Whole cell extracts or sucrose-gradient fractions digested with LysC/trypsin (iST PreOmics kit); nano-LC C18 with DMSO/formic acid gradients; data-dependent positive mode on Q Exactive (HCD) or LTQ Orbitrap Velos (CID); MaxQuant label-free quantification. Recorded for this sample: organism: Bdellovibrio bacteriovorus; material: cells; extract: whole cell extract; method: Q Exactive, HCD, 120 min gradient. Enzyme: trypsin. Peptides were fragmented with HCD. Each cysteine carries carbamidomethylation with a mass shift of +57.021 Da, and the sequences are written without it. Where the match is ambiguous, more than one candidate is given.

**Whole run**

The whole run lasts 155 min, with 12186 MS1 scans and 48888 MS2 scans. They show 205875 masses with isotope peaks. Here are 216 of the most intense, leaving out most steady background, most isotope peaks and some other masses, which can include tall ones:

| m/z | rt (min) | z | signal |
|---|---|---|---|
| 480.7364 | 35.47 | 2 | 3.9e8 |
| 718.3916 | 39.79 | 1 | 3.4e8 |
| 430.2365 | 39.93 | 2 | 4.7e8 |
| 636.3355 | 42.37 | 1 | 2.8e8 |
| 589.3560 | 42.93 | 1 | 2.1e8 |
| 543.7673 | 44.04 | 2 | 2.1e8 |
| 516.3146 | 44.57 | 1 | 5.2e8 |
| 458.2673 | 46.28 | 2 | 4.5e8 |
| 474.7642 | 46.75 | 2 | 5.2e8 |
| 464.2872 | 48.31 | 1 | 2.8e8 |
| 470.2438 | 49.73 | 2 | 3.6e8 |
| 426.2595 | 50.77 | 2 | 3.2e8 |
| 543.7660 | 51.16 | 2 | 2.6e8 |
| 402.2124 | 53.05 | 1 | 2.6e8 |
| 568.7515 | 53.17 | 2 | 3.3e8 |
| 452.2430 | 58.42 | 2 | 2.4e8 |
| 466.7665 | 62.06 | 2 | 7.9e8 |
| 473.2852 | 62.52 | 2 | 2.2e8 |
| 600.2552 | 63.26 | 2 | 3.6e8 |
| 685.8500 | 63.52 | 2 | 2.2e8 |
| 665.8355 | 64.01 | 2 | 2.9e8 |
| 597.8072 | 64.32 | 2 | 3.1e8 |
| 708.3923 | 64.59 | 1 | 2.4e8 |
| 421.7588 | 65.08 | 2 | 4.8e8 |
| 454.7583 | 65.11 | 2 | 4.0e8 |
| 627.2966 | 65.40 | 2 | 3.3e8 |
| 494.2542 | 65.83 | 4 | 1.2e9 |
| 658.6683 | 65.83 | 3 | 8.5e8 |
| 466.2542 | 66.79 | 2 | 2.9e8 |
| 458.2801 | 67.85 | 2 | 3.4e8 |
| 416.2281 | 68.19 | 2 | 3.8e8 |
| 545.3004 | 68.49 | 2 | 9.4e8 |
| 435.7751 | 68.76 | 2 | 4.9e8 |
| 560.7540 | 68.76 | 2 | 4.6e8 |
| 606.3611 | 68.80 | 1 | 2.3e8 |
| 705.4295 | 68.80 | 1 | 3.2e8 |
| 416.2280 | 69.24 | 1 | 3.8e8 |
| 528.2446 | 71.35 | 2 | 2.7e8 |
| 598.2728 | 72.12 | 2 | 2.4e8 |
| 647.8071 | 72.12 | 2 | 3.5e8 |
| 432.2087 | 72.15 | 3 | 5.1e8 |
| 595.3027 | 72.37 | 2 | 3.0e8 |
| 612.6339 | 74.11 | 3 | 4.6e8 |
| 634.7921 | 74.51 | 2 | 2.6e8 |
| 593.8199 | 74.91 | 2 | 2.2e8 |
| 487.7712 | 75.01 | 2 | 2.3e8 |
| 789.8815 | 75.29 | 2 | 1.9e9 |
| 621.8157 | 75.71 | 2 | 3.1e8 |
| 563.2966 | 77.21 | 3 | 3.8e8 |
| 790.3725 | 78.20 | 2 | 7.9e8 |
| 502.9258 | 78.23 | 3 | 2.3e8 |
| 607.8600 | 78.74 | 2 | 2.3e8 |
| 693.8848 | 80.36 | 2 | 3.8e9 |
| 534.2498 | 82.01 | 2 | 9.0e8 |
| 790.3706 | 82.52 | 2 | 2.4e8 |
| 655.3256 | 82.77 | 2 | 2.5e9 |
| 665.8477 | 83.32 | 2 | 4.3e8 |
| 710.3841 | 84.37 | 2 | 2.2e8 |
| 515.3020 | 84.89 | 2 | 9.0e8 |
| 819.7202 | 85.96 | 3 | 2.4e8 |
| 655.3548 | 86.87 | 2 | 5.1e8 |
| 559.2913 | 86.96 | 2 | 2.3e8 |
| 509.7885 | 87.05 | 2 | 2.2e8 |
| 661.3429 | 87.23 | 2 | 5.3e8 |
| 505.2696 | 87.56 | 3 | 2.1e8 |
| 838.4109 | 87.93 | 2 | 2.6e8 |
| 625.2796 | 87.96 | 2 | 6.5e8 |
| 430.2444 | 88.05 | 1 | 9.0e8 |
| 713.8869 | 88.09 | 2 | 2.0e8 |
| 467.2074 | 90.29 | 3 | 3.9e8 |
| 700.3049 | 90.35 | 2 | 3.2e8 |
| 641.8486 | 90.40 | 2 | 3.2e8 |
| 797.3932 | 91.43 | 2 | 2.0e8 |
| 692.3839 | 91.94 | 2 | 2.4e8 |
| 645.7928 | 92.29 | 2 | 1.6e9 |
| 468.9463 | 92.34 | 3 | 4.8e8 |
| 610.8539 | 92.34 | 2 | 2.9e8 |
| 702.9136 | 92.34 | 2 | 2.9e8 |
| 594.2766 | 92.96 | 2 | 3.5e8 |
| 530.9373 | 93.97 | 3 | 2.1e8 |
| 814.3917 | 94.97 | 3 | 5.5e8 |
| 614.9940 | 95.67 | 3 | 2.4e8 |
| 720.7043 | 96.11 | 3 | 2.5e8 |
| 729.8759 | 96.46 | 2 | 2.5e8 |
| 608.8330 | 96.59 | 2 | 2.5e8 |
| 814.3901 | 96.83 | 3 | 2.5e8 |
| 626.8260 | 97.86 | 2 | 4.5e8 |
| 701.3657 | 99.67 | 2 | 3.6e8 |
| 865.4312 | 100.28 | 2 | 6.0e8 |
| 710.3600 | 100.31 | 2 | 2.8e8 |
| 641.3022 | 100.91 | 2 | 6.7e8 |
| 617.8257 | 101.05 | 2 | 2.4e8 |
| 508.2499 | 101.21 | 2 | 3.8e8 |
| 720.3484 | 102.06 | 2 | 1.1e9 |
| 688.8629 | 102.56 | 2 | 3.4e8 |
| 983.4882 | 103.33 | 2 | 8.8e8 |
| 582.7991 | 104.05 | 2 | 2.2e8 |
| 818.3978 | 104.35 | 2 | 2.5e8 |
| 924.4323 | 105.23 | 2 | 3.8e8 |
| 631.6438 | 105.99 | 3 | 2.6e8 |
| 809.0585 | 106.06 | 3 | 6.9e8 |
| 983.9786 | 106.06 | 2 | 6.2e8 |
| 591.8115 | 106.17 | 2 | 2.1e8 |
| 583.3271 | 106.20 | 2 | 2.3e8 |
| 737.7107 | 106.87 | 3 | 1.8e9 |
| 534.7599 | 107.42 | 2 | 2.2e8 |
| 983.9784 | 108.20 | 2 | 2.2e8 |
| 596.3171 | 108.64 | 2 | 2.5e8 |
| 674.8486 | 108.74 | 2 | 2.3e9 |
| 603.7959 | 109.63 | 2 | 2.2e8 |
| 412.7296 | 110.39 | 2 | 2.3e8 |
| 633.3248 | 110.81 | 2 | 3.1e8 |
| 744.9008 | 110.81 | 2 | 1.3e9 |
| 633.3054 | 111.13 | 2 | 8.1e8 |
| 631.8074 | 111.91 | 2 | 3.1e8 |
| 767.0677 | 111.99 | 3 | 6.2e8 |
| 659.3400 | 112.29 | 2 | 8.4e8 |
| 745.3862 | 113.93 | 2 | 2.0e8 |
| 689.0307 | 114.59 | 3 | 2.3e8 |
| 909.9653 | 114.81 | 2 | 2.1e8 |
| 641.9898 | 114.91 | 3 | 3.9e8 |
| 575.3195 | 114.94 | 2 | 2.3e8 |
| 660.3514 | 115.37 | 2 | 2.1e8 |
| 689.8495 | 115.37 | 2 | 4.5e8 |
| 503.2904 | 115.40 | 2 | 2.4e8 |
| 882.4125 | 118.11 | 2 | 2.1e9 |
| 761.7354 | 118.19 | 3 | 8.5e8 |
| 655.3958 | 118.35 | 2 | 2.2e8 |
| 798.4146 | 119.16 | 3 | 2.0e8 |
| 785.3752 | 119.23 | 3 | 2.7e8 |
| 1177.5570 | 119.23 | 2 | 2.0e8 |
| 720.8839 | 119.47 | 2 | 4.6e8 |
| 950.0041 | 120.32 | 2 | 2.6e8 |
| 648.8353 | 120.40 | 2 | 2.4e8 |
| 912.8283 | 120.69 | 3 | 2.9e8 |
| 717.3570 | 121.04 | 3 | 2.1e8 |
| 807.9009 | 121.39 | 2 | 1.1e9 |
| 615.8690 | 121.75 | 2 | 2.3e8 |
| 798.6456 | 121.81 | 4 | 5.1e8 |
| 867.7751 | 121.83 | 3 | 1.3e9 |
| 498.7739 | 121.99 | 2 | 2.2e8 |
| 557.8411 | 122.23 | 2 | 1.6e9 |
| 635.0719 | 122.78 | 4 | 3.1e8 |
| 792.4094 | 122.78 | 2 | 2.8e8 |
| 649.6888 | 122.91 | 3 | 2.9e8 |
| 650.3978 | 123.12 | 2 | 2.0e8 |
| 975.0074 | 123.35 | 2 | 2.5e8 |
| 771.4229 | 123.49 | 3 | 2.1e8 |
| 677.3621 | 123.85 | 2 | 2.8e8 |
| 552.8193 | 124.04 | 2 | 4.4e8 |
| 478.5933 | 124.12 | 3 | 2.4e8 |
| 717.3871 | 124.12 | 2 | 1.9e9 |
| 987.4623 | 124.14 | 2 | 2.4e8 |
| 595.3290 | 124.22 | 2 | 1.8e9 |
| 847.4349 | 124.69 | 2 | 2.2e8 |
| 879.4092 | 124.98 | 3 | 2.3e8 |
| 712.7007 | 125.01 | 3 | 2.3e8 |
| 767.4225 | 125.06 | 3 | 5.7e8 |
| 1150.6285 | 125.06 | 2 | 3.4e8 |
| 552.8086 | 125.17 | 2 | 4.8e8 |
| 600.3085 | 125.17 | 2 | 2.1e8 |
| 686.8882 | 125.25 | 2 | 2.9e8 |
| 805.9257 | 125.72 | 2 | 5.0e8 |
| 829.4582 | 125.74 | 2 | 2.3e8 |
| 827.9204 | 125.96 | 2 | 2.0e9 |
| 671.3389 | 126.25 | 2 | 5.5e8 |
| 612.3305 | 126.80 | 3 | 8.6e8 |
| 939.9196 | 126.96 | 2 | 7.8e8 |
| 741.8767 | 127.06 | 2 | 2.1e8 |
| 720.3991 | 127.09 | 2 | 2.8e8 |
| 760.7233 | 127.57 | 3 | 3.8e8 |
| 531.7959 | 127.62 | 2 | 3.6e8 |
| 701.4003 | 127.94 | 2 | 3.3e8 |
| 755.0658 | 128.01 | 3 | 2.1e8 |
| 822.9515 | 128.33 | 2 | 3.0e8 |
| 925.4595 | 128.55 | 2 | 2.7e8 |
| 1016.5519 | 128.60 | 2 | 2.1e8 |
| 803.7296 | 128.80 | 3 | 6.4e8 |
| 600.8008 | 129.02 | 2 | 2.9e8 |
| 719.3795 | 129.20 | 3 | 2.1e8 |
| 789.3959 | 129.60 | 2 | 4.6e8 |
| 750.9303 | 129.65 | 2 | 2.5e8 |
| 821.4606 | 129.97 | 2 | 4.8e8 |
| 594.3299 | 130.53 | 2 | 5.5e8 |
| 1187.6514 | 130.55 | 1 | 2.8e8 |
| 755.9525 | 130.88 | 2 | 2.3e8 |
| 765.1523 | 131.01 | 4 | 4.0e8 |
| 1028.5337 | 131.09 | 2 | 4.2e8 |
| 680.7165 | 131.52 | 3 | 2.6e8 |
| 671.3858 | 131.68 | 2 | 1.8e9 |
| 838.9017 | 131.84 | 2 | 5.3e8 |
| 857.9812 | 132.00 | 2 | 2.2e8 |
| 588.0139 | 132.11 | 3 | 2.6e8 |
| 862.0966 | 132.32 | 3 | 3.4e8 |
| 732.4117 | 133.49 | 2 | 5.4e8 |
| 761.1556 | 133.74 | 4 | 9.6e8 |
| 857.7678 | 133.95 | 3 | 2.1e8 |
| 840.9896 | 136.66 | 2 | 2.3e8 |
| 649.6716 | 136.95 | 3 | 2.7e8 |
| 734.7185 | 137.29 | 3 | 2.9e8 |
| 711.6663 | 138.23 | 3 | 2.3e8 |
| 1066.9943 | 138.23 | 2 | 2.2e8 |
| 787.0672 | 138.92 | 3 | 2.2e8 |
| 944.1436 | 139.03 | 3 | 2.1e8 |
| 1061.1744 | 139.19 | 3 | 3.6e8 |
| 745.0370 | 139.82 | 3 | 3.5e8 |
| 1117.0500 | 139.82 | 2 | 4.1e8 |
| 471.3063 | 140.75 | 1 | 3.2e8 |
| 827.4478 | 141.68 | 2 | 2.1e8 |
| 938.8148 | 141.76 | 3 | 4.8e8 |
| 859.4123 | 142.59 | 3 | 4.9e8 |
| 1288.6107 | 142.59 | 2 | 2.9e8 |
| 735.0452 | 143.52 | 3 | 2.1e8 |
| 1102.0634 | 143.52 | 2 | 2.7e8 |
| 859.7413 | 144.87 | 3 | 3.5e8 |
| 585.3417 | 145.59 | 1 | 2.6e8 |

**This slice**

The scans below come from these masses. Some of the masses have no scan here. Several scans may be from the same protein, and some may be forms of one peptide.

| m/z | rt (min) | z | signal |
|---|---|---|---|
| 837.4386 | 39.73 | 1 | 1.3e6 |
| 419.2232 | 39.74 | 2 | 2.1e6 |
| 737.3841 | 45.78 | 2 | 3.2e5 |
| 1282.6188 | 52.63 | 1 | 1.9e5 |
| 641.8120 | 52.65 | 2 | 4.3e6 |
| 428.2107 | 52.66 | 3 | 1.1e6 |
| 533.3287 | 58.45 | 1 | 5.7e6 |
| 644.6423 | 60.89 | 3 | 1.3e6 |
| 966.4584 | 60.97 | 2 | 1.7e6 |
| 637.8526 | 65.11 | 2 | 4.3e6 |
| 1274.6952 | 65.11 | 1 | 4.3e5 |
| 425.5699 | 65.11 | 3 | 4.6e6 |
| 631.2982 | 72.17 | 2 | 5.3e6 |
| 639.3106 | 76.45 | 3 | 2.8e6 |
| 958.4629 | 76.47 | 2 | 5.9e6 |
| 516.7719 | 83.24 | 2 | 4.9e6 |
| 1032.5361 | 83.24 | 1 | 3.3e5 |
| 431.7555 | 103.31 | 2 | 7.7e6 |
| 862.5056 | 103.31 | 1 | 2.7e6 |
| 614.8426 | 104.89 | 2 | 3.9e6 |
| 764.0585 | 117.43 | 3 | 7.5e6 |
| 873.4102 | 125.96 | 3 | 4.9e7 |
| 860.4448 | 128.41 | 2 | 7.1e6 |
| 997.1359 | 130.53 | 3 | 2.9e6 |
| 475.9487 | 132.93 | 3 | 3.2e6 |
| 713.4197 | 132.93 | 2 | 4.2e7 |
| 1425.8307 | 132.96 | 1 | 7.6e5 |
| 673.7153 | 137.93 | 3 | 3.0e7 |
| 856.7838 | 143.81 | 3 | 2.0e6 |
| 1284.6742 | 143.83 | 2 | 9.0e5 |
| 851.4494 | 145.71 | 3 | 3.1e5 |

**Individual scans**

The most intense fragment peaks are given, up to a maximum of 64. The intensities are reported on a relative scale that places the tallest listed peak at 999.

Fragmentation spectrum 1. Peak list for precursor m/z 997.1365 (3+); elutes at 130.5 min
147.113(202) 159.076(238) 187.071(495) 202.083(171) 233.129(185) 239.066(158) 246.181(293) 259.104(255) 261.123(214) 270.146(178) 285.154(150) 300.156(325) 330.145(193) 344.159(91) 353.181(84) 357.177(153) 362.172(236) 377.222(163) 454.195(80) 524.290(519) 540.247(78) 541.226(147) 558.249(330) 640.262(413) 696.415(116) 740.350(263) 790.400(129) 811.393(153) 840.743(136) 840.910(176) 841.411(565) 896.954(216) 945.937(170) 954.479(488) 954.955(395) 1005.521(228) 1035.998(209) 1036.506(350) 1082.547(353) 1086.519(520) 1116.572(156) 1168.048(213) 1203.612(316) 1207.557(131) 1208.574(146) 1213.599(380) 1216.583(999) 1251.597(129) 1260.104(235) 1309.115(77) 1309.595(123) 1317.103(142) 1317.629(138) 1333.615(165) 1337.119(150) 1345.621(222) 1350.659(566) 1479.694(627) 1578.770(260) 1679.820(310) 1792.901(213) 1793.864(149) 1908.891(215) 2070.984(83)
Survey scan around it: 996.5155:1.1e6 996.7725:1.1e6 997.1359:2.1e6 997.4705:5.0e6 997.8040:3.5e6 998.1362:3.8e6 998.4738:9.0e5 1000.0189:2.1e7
Top hit: DAIGNSPYTYDLTVEHMQITTDFMVK
Chance of being right: 99%
Identified fragments: 147.11 y(1); 159.08 a(2); 187.07 b(2); 202.08 NS internal; 233.13 PY-28 internal; 246.18 y(2); 259.10 GNS internal; 261.12 PY internal; 285.15 IGN internal; 300.16 b(3); 357.18 b(4); 362.17 y(6)-17(2+); 377.22 y(3); 454.20 b(5)-17; 524.29 y(4); 540.25 b(6)-18; 541.23 b(6)-17; 558.25 b(6); 640.26 PYTYD internal; 841.41 y(7); 896.95 y(15)(2+); 1036.00 y(17)(2+); 1036.51 y(17)(2+) isotope; 1082.55 y(9); 1086.52 y(18)(2+); 1168.05 y(19)(2+); 1207.56 y(20)-18(2+); 1213.60 y(10); 1216.58 y(20)(2+); 1251.60 y(21)-17(2+); 1260.10 y(21)(2+); 1317.10 y(22)(2+); 1333.62 y(11)-17; 1337.12 y(23)-17(2+); 1345.62 y(23)(2+); 1350.66 y(11); 1479.69 y(12); 1578.77 y(13); 1679.82 y(14); 1792.90 y(15); 2070.98 y(17)

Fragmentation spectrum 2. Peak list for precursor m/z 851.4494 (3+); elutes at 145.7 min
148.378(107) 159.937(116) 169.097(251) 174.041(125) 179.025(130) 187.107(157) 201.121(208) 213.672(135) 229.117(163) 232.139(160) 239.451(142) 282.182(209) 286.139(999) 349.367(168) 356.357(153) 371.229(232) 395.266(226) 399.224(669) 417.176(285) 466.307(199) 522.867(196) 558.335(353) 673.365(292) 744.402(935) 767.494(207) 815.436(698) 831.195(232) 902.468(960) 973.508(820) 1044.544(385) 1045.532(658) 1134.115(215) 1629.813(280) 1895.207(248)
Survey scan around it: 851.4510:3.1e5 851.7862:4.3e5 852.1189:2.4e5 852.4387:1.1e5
Top hit: GIDIMPAIIAGEIDVAASAADAAIAGR
Chance of being right: 90%
Identified fragments: 169.10 PA internal; 201.12 ID-28 internal; 229.12 ID internal; 232.14 y(2); 282.18 PAI internal; 286.14 b(3); 371.23 a(4); 395.27 PAII internal; 399.22 b(4); 558.34 y(6); 673.37 y(7); 744.40 y(8); 815.44 y(9); 902.47 y(10); 973.51 y(11); 1044.54 y(12); 1134.12 y(24)(2+)

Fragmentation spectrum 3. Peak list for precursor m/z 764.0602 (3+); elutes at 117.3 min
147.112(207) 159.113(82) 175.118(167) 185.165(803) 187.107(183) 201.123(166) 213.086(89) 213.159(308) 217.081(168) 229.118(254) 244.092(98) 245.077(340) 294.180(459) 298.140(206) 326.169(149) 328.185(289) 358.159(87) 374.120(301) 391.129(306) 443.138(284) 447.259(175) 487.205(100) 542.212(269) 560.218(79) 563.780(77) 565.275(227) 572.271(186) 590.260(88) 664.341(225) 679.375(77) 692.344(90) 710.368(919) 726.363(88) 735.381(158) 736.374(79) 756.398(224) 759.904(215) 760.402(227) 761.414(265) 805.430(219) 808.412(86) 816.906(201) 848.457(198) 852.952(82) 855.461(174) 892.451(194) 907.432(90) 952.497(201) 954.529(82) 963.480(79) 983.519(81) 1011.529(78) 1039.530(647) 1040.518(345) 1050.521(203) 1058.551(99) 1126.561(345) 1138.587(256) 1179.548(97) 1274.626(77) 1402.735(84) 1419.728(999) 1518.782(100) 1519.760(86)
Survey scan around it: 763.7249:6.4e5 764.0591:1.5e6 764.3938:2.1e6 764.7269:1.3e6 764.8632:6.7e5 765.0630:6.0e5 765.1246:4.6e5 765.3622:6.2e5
Top hit: VLDEESVVPSGSHVVAIYDFK
Chance of being right: 99%
Identified fragments: 147.11 y(1); 185.17 a(2); 213.16 b(2); 294.18 y(2); 328.19 b(3); 358.16 LDE internal; 374.12 DEE internal; 447.26 VAIY internal; 487.21 LDEE internal; 565.28 PSGSHV internal; 572.27 y(4); 710.37 y(13)(2+); 756.40 y(6); 759.90 y(14)(2+); 760.40 y(14)(2+) isotope; 852.95 y(16)(2+); 855.46 y(7); 954.53 y(8); 1419.73 y(13); 1518.78 y(14)

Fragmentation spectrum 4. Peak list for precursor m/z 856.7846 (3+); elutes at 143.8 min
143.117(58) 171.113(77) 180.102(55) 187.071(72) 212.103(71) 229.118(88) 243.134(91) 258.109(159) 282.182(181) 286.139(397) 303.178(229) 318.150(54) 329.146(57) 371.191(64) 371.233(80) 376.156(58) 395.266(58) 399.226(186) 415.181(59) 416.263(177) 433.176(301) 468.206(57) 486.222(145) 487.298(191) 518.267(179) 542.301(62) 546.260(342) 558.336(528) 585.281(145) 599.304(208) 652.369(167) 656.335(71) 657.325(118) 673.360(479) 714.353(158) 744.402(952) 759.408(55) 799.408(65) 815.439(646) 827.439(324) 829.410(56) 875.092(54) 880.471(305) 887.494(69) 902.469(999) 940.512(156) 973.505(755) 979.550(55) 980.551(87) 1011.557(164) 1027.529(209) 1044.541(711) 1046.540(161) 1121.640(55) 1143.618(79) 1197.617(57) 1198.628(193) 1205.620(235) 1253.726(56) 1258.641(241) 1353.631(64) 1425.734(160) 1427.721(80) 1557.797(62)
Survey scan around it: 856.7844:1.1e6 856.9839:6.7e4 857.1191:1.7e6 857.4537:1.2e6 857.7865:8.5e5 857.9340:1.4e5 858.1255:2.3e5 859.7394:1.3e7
Against scan 2, this peptide measures about 16.01 Da heavier. Recurring here: scan 2's b(4), y(6), y(7), y(8), y(9), y(10), y(11) and y(12).
Top hit: GIDIM(+15.99)PAIIAGEIDVAASAADAAIAGR
Chance of being right: 99%
Identified fragments: 143.12 a(2); 171.11 b(2); 187.07 GE internal; 229.12 ID internal; 243.13 EI internal; 258.11 AGE internal; 282.18 PAI internal; 286.14 b(3); 303.18 y(3); 329.15 AADA internal; 371.19 IAGE internal; 376.16 DIM(+15.99) internal; 395.27 PAII internal; 399.23 b(4); 415.18 GEID internal; 416.26 y(4); 487.30 y(5); 518.27 a(5); 546.26 b(5); 558.34 y(6); 656.34 y(7)-17; 673.36 y(7); 714.35 b(7); 744.40 y(8); 815.44 y(9); 827.44 b(8); 902.47 y(10); 940.51 b(9); 973.51 y(11); 1011.56 b(10); 1027.53 y(12)-17; 1044.54 y(12); 1143.62 y(13); 1197.62 b(12); 1258.64 y(14); 1425.73 b(14); 1557.80 y(17)

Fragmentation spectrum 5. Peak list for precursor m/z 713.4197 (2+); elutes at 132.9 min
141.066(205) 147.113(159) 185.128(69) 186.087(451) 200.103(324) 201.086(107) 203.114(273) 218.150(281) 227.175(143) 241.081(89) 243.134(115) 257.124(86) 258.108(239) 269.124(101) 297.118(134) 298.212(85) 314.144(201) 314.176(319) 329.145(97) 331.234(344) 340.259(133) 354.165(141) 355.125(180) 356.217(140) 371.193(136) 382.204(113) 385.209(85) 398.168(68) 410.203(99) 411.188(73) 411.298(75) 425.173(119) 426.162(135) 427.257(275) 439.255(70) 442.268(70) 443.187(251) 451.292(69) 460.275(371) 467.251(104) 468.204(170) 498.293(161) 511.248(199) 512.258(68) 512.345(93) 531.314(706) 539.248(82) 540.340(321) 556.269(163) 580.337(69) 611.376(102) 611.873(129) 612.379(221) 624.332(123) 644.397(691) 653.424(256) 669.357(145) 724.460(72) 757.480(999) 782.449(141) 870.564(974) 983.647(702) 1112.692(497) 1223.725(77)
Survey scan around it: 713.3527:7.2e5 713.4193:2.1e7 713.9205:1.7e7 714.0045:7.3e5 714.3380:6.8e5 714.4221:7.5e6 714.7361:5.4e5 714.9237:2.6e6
Top hit: GGAQELLLLAELAK
Chance of being right: 99%
Identified fragments: 147.11 y(1); 185.13 LA internal; 186.09 b(3); 200.10 AQ internal; 201.09 AE internal; 218.15 y(2); 227.18 LL internal; 243.13 EL internal; 257.12 GAQ internal; 258.11 QE internal; 297.12 b(4)-17; 298.21 LLA internal; 314.14 b(4); 329.15 AQE internal; 331.23 y(3); 340.26 LLL internal; 356.22 ELL internal; 371.19 QEL internal; 385.21 AELA internal; 411.30 LLLA internal; 425.17 b(5)-18; 426.16 b(5)-17; 427.26 LLAE internal; 442.27 y(4)-18; 443.19 b(5); 460.28 y(4); 531.31 y(5); 539.25 b(6)-17; 556.27 b(6); 611.87 y(11)-18(2+); 644.40 y(6); 669.36 b(7); 757.48 y(7); 870.56 y(8); 983.65 y(9); 1112.69 y(10); 1223.73 y(11)-17

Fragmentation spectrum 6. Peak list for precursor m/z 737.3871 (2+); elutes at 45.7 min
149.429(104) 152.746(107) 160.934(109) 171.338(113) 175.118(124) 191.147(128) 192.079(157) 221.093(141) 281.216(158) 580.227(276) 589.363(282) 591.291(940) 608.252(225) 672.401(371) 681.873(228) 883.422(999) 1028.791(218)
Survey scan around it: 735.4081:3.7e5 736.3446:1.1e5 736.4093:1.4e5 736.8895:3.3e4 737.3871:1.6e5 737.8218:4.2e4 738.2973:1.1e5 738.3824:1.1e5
Top hit: no peptide assigned

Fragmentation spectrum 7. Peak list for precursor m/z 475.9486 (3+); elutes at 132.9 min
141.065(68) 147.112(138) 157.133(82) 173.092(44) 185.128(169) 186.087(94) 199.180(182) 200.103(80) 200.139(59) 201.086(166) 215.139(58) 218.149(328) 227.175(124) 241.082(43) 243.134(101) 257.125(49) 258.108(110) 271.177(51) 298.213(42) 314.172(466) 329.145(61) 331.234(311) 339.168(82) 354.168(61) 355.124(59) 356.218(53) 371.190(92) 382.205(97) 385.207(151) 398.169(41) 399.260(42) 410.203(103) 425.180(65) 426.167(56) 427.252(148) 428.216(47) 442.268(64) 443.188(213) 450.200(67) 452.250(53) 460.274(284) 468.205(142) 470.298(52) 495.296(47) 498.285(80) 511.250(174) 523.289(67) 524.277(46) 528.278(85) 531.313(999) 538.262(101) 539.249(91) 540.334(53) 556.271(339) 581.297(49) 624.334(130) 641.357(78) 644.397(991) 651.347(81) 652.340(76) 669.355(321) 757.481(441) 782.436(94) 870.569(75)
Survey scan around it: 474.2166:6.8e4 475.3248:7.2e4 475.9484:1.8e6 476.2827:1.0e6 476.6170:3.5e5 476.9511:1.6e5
The same neutral mass as scan 5, at another charge and at about the same time. Shared peaks include scan 5's y(1), y(2), y(3), y(4), y(5), y(6), y(7) and y(8).
Top hit: GGAQELLLLAELAK
Chance of being right: 99%
Identified fragments: 147.11 y(1); 157.13 LA-28 internal; 173.09 AE-28 internal; 185.13 LA internal; 186.09 b(3); 199.18 LL-28 internal; 200.10 AQ internal; 200.14 y(2)-18; 201.09 AE internal; 215.14 EL-28 internal; 218.15 y(2); 227.18 LL internal; 243.13 EL internal; 257.13 GAQ internal; 258.11 QE internal; 298.21 LLA internal; 314.17 LAE internal; 329.15 AQE internal; 331.23 y(3); 356.22 ELL internal; 371.19 QEL internal; 385.21 AELA internal; 425.18 b(5)-18; 427.25 LLAE internal; 442.27 y(4)-18; 443.19 b(5); 460.27 y(4); 528.28 a(6); 531.31 y(5); 538.26 b(6)-18; 539.25 b(6)-17; 556.27 b(6); 641.36 a(7); 644.40 y(6); 651.35 b(7)-18; 669.36 b(7); 757.48 y(7); 782.44 b(8); 870.57 y(8)

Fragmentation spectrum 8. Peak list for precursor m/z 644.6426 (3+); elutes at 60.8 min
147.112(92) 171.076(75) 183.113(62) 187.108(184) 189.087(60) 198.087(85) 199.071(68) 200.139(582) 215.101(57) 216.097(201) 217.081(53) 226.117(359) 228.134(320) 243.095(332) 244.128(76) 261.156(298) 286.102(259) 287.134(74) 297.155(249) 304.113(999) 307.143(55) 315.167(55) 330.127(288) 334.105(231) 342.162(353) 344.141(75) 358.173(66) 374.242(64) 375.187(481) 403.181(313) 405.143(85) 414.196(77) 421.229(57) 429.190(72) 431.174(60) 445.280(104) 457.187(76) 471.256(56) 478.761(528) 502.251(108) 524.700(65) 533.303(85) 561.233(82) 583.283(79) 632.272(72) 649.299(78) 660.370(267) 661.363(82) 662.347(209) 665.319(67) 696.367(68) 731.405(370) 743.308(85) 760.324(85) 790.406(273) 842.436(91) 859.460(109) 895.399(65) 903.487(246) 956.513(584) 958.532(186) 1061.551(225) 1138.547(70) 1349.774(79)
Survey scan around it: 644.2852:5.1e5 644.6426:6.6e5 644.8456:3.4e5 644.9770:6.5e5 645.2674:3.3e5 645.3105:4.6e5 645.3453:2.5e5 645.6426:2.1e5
Top hit: NIDAM(+15.99)AQSEPQASQAINK
Chance of being right: 99%
Identified fragments: 147.11 y(1); 200.14 a(2); 228.13 b(2); 244.13 y(2)-17; 261.16 y(2); 287.13 AQS internal; 297.16 PQA internal; 315.17 a(3); 334.11 DAM(+15.99) internal; 358.17 ASQA internal; 374.24 y(3); 405.14 DAM(+15.99)A internal; 414.20 b(4); 421.23 y(8)-18(2+); 445.28 y(4); 478.76 y(9)(2+); 561.23 b(5); 583.28 PQASQA internal; 632.27 b(6); 660.37 y(6); 731.41 y(7); 743.31 b(7)-17; 760.32 b(7); 842.44 y(8)-17; 859.46 y(8); 956.51 y(9)
Likely co-fragmented peptide: INGTLQETTVGR (2+), giving 533.30 y(5); 662.35 y(6); 790.41 y(7); 903.49 y(8); 1061.55 y(10)

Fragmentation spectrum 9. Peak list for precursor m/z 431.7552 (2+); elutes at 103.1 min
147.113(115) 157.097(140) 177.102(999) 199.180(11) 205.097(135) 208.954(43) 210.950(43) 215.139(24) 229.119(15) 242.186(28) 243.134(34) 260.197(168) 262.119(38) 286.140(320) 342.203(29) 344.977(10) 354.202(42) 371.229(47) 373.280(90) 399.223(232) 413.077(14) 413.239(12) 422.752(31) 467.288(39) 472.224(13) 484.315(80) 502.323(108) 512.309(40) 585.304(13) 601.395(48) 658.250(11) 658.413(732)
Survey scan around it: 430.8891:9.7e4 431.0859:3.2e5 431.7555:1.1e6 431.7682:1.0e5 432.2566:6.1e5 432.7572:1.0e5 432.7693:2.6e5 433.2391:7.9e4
Top hit: GFGVELLK
Chance of being right: 99%
Identified fragments: 147.11 y(1); 157.10 GV internal; 177.10 a(2); 205.10 b(2); 215.14 EL-28 internal; 229.12 VE internal; 242.19 y(2)-18; 243.13 EL internal; 260.20 y(2); 262.12 b(3); 286.14 GVE internal; 342.20 VEL internal; 373.28 y(3); 399.22 GVEL internal; 422.75 precursor-18(2+); 472.22 b(5)-18; 484.32 y(4)-18; 502.32 y(4); 585.30 b(6)-18; 601.40 y(5); 658.41 y(6)

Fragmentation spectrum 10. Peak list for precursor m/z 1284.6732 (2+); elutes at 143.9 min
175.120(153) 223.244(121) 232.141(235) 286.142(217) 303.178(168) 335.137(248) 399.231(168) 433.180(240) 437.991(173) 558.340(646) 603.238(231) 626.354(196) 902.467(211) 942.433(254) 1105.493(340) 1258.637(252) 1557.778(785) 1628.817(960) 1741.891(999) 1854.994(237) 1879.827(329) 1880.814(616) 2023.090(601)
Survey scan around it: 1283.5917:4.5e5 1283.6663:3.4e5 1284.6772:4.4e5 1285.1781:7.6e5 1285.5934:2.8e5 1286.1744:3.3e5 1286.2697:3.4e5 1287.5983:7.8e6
Same neutral mass as scan 4, at another charge and at about the same time. The peaks in common include that scan's b(3), b(4), y(3), y(6), y(10), y(14) and y(17).
Top hit: GIDIM(+15.99)PAIIAGEIDVAASAADAAIAGR
Chance of being right: 99%
Identified fragments: 175.12 y(1); 232.14 y(2); 286.14 b(3); 303.18 y(3); 399.23 b(4); 558.34 y(6); 902.47 y(10); 1258.64 y(14); 1557.78 y(17); 1628.82 y(18); 1741.89 y(19); 1854.99 y(20); 2023.09 y(22)

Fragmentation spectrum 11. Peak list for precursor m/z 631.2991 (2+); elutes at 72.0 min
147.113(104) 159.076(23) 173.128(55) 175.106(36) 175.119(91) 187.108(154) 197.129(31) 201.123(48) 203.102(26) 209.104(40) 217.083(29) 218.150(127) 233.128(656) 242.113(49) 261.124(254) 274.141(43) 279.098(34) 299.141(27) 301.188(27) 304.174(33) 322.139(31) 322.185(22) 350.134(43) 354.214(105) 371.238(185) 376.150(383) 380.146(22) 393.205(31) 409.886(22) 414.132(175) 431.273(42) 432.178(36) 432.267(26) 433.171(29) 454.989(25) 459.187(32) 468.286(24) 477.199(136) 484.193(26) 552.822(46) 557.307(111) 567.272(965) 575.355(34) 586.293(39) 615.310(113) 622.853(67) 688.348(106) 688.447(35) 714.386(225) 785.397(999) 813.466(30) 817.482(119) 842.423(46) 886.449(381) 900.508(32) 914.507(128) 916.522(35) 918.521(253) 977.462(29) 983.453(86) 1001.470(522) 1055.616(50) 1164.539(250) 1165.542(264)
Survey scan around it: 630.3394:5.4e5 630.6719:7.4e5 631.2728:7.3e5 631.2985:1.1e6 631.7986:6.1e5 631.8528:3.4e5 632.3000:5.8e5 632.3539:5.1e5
Top hit: PYDTPMGEPVR
Chance of being right: 99%
Identified fragments: 175.12 y(1); 197.13 PV internal; 217.08 DT internal; 233.13 a(2); 261.12 b(2); 279.10 YD internal; 354.21 y(3)-17; 371.24 y(3); 376.15 b(3); 380.15 YDT internal; 393.21 y(7)(2+); 459.19 b(4)-18; 477.20 b(4); 557.31 y(5); 688.35 y(6); 785.40 y(7); 886.45 y(8); 983.45 y(9)-18; 1001.47 y(9); 1164.54 y(10); 1165.54 y(10) isotope

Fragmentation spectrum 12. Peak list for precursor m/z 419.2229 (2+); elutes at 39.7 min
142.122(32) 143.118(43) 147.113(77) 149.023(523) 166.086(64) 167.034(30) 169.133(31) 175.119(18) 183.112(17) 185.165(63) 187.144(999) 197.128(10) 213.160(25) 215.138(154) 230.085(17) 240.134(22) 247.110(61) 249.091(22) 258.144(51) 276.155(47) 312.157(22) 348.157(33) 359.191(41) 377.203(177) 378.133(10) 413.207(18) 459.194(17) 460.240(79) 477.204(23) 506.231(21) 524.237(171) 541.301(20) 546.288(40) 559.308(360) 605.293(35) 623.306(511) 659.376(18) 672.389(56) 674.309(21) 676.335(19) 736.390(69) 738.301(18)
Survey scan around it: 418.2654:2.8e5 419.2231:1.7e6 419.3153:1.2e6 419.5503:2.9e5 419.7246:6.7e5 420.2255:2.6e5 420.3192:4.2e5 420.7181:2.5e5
Top hit: TLVM(+15.99)TEK
Chance of being right: 99%
Identified fragments: 147.11 y(1); 185.17 LV-28 internal; 187.14 a(2); 197.13 b(2)-18; 213.16 LV internal; 215.14 b(2); 247.11 VM(+15.99) internal; 249.09 M(+15.99)T internal; 258.14 y(2)-18; 276.16 y(2); 312.16 y(5)(2+); 348.16 VM(+15.99)T internal; 359.19 y(3)-18; 377.20 y(3); 378.13 M(+15.99)TE internal; 460.24 y(4)-64; 477.20 VM(+15.99)TE internal; 506.23 y(4)-18; 524.24 y(4); 559.31 y(5)-64; 605.29 y(5)-18; 623.31 y(5); 672.39 y(6)-64; 736.39 y(6)

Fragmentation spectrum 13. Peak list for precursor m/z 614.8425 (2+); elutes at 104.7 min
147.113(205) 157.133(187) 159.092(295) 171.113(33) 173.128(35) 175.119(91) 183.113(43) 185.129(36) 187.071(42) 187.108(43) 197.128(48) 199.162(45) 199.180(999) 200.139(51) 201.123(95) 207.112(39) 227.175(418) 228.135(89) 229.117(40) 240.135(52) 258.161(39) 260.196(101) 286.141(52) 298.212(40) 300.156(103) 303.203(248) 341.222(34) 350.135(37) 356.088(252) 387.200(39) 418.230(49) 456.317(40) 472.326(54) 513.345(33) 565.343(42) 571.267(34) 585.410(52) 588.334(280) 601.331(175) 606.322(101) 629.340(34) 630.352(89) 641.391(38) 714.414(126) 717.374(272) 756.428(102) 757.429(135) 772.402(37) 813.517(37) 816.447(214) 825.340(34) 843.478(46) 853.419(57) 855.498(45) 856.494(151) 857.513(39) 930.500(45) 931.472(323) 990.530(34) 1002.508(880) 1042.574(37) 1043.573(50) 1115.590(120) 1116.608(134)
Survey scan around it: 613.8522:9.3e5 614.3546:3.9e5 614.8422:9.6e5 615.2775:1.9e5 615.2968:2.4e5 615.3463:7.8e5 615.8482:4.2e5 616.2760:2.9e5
Top hit: LLADVEGLDGVK
Chance of being right: 99%
Identified fragments: 147.11 y(1); 157.13 LA-28 internal; 171.11 GL internal; 185.13 LA internal; 187.07 AD internal; 199.18 a(2); 201.12 VE-28 internal; 227.18 b(2); 229.12 VE internal; 286.14 ADV internal; 298.21 b(3); 300.16 LAD internal; 303.20 y(3); 418.23 y(4); 588.33 y(6); 717.37 y(7); 816.45 y(8); 931.47 y(9); 1002.51 y(10); 1115.59 y(11)

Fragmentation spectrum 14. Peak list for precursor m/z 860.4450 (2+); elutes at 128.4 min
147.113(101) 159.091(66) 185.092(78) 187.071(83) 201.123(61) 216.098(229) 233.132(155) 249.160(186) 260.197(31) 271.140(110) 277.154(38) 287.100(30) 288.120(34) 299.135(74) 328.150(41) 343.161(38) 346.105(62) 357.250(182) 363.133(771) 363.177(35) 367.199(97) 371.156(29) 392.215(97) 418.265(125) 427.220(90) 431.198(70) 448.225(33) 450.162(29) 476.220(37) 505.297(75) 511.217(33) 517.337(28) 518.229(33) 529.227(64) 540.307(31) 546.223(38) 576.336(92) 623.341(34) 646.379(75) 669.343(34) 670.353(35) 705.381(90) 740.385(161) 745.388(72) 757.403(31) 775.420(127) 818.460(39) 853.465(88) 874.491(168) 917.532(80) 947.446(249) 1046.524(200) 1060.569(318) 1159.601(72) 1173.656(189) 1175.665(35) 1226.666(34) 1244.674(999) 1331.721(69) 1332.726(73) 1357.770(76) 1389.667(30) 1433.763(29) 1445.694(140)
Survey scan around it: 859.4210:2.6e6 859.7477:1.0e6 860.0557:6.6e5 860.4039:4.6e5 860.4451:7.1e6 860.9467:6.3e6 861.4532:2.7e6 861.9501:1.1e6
Top hit: GETTSALWVEEVTGLK
Chance of being right: 99%
Identified fragments: 147.11 y(1); 159.09 imm W; 187.07 b(2); 260.20 y(2); 288.12 b(3); 371.16 b(4)-18; 418.27 y(4); 517.34 y(5); 529.23 b(6)-18; 646.38 y(6); 757.40 y(7)-18; 775.42 y(7); 874.49 y(8); 1060.57 y(9); 1173.66 y(10); 1226.67 y(11)-18; 1244.67 y(11); 1331.72 y(12); 1332.73 y(12) isotope
Likely co-fragmented peptide: LYGNDLVSDWSDPLK (2+), giving 277.15 b(2); 357.25 y(3); 745.39 y(6); 947.45 y(8); 1159.60 y(10); 1445.69 y(13)

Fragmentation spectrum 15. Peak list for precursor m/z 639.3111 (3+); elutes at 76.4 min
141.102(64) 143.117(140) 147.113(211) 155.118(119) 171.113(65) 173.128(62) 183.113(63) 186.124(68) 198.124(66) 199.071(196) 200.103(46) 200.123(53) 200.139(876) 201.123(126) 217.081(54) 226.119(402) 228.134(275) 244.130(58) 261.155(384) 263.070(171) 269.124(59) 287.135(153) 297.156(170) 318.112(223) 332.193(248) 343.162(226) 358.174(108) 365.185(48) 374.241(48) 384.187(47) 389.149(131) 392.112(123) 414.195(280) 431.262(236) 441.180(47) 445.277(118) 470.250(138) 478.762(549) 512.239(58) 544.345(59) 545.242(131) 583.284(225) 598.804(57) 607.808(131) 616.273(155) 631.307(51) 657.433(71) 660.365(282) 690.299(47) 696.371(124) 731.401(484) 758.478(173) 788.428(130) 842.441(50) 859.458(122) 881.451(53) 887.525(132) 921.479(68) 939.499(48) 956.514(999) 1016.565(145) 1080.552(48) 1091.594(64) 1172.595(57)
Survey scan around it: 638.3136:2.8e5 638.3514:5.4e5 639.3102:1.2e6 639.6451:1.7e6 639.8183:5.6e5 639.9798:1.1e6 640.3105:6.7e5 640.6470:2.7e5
Against scan 8, the neutral mass is about 15.99 Da lighter. Recurring here: scan 8's y(2), y(3), y(4), y(6), y(7), y(8), y(9) and y(9)(2+). Shifted by that mass: scan 8's b(5) to 545.24, b(6) to 616.27.
Top hit: NIDAMAQSEPQASQAINK
Chance of being right: 99%
Identified fragments: 147.11 y(1); 198.12 PQ-28 internal; 199.07 SE-18 internal; 200.10 AQ internal; 200.14 a(2); 217.08 SE internal; 226.12 PQ internal; 228.13 b(2); 244.13 y(2)-17; 261.16 y(2); 269.12 AQS-18 internal; 287.14 AQS internal; 297.16 PQA internal; 318.11 DAM internal; 343.16 b(3); 358.17 ASQA internal; 374.24 y(3); 384.19 PQAS internal; 389.15 DAMA internal; 414.20 b(4); 445.28 y(4); 470.25 y(9)-17(2+); 478.76 y(9)(2+); 545.24 b(5); 583.28 PQASQA internal; 616.27 b(6); 660.37 y(6); 731.40 y(7); 842.44 y(8)-17; 859.46 y(8); 939.50 y(9)-17; 956.51 y(9); 1172.60 y(11)
Likely co-fragmented peptide: M(+15.99)DEETLIVGQK (2+), giving 263.07 b(2); 332.19 y(3); 392.11 b(3); 431.26 y(4); 544.35 y(5); 657.43 y(6); 758.48 y(7); 1016.57 y(9)

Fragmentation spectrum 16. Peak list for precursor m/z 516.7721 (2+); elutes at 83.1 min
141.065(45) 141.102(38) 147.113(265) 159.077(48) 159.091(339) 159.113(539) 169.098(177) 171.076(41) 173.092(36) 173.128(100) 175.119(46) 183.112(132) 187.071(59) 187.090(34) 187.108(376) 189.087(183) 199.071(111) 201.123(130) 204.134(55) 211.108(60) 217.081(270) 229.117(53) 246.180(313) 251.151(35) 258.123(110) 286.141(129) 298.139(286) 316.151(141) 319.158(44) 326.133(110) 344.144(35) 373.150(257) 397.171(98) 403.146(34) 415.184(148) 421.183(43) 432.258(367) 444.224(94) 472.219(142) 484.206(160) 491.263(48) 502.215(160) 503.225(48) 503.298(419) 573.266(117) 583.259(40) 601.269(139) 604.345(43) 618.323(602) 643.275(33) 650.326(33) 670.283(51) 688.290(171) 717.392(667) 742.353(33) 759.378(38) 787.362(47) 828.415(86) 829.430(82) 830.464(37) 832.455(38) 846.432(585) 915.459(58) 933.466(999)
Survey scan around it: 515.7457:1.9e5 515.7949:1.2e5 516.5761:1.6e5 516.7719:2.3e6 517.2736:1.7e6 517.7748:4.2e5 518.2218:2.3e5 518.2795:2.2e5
Top hit: VSEVDEAKR
Chance of being right: 99%
Identified fragments: 159.11 a(2); 169.10 b(2)-18; 175.12 y(1); 187.11 b(2); 189.09 SE-28 internal; 199.07 SE-18 internal; 201.12 EV-28 internal; 211.11 EV-18 internal; 217.08 SE internal; 229.12 EV internal; 298.14 b(3)-18; 316.15 b(3); 326.13 EVD-18 internal; 344.14 EVD internal; 415.18 VDEA internal; 503.30 y(4); 618.32 y(5); 717.39 y(6); 828.42 y(7)-18; 846.43 y(7); 915.46 y(8)-18; 933.47 y(8)

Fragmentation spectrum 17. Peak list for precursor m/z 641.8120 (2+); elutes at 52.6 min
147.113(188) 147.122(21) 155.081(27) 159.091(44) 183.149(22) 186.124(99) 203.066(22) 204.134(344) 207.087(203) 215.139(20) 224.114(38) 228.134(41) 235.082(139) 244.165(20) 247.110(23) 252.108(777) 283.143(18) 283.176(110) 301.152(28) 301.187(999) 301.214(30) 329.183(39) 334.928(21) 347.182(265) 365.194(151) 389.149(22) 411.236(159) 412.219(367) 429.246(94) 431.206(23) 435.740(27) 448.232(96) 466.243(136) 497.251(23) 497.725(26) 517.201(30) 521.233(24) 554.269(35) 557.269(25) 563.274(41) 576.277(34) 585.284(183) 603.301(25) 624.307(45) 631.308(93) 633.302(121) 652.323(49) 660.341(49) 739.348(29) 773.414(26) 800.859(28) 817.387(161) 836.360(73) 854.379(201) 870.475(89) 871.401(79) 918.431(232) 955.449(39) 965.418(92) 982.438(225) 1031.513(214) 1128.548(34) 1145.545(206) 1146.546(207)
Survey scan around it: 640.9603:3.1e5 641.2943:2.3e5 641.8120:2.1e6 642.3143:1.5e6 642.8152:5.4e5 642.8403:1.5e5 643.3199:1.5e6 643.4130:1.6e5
Top hit: HNLTWSDQPGK
Chance of being right: 99%
Identified fragments: 147.11 y(1); 155.08 PG internal; 159.09 imm W; 186.12 y(2)-18; 203.07 SD internal; 204.13 y(2); 215.14 LT internal; 224.11 a(2); 228.13 NL internal; 235.08 b(2)-17; 252.11 b(2); 283.18 y(3)-18; 301.19 y(3); 329.18 NLT internal; 347.18 b(3)-18; 365.19 b(3); 411.24 y(4)-18; 412.22 y(4)-17; 429.25 y(4); 448.23 b(4)-18; 466.24 b(4); 517.20 WSDQ internal; 631.31 y(6); 633.30 precursor-17(2+); 652.32 b(5); 739.35 b(6); 817.39 y(7); 836.36 b(7)-18; 854.38 b(7); 918.43 y(8); 965.42 b(8)-17; 982.44 b(8); 1031.51 y(9); 1128.55 y(10)-17; 1145.55 y(10); 1146.55 y(10) isotope

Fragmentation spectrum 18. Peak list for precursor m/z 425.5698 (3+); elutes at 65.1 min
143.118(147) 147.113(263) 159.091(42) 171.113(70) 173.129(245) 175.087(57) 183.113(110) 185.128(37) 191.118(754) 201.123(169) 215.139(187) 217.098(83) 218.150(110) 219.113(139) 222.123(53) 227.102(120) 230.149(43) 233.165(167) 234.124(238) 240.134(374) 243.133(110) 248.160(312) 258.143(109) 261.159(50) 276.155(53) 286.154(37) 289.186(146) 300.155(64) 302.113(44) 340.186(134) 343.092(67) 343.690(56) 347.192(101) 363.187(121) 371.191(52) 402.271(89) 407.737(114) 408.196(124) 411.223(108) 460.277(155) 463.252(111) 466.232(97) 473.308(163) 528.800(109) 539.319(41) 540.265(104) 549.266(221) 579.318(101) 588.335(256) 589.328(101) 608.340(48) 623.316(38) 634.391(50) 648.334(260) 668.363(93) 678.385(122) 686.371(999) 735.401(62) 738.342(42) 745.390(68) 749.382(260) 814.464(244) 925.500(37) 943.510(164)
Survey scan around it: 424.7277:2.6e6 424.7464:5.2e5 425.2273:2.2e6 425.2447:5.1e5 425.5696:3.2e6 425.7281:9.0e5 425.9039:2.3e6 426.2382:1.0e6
Top hit: AFIEKPELAEK
Chance of being right: 99%
Identified fragments: 147.11 y(1); 191.12 a(2); 219.11 b(2); 258.14 y(2)-18; 276.16 y(2); 286.15 y(5)-18(2+); 340.19 PEL internal; 343.69 y(6)(2+); 347.19 y(3); 407.74 y(7)(2+); 411.22 PELA internal; 460.28 y(4); 463.25 y(8)-18(2+); 528.80 y(9)(2+); 540.27 PELAE internal; 589.33 b(5); 686.37 y(6); 814.46 y(7); 925.50 y(8)-18; 943.51 y(8)

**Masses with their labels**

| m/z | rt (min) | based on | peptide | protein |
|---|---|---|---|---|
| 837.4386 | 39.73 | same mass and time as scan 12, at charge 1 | TLVM(+15.99)TEK | ssuA |
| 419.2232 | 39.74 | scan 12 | TLVM(+15.99)TEK | ssuA |
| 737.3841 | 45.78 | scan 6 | unlabelled | - |
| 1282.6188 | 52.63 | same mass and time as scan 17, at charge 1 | HNLTWSDQPGK | ssuA |
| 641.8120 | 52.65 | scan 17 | HNLTWSDQPGK | ssuA |
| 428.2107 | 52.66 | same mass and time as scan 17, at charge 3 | HNLTWSDQPGK | ssuA |
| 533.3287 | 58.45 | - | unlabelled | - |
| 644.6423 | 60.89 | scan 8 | NIDAM(+15.99)AQSEPQASQAINK | ssuA |
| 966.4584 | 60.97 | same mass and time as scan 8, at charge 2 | NIDAM(+15.99)AQSEPQASQAINK | ssuA |
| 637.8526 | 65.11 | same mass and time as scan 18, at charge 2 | AFIEKPELAEK | ssuA |
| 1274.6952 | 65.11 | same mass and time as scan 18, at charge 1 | AFIEKPELAEK | ssuA |
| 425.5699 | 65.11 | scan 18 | AFIEKPELAEK | ssuA |
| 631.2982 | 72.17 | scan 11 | PYDTPMGEPVR | ssuA |
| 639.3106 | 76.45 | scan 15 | NIDAMAQSEPQASQAINK | ssuA |
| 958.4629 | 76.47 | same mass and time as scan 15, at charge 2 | NIDAMAQSEPQASQAINK | ssuA |
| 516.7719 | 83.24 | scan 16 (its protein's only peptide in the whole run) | VSEVDEAKR | ydhW (rests on one peptide) |
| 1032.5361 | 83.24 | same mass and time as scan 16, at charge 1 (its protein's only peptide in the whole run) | VSEVDEAKR | ydhW (rests on one peptide) |
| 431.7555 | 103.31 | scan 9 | GFGVELLK | ssuA |
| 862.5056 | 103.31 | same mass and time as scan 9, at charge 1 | GFGVELLK | ssuA |
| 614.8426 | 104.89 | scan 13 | LLADVEGLDGVK | Uncharacterized protein (Q6MMG3) |
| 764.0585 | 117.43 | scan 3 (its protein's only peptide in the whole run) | VLDEESVVPSGSHVVAIYDFK | Putative steroid delta-isomerase domain protein (Q6MQX3) (rests on one peptide) |
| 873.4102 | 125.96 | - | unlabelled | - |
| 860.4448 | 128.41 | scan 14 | GETTSALWVEEVTGLK | Uncharacterized protein (Q6MMG3) |
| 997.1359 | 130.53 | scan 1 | DAIGNSPYTYDLTVEHMQITTDFMVK | ssuA |
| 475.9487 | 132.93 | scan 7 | GGAQELLLLAELAK | ssuA |
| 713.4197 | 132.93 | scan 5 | GGAQELLLLAELAK | ssuA |
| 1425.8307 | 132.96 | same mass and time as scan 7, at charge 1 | GGAQELLLLAELAK | ssuA |
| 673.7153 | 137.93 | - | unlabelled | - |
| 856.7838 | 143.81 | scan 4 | GIDIM(+15.99)PAIIAGEIDVAASAADAAIAGR | ssuA |
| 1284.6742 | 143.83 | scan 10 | GIDIM(+15.99)PAIIAGEIDVAASAADAAIAGR | ssuA |
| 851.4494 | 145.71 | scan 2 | GIDIMPAIIAGEIDVAASAADAAIAGR | ssuA |

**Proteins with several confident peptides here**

- Scans 1, 2, 4, 5, 7, 8, 9, 10, 11, 12, 15, 17 and 18: 9 peptides of Putative solute-binding periplasmic protein of ABC transport (ssuA, Q6MJM3). These scans cover residues 81-107, 150-174, 194-237, 259-269 and 287-312 of its 343 residues.
- Scans 13 and 14: 2 peptides of Uncharacterized protein (Bd1668, Q6MMG3). These scans cover residues 77-92 and 151-162 of its 349 residues.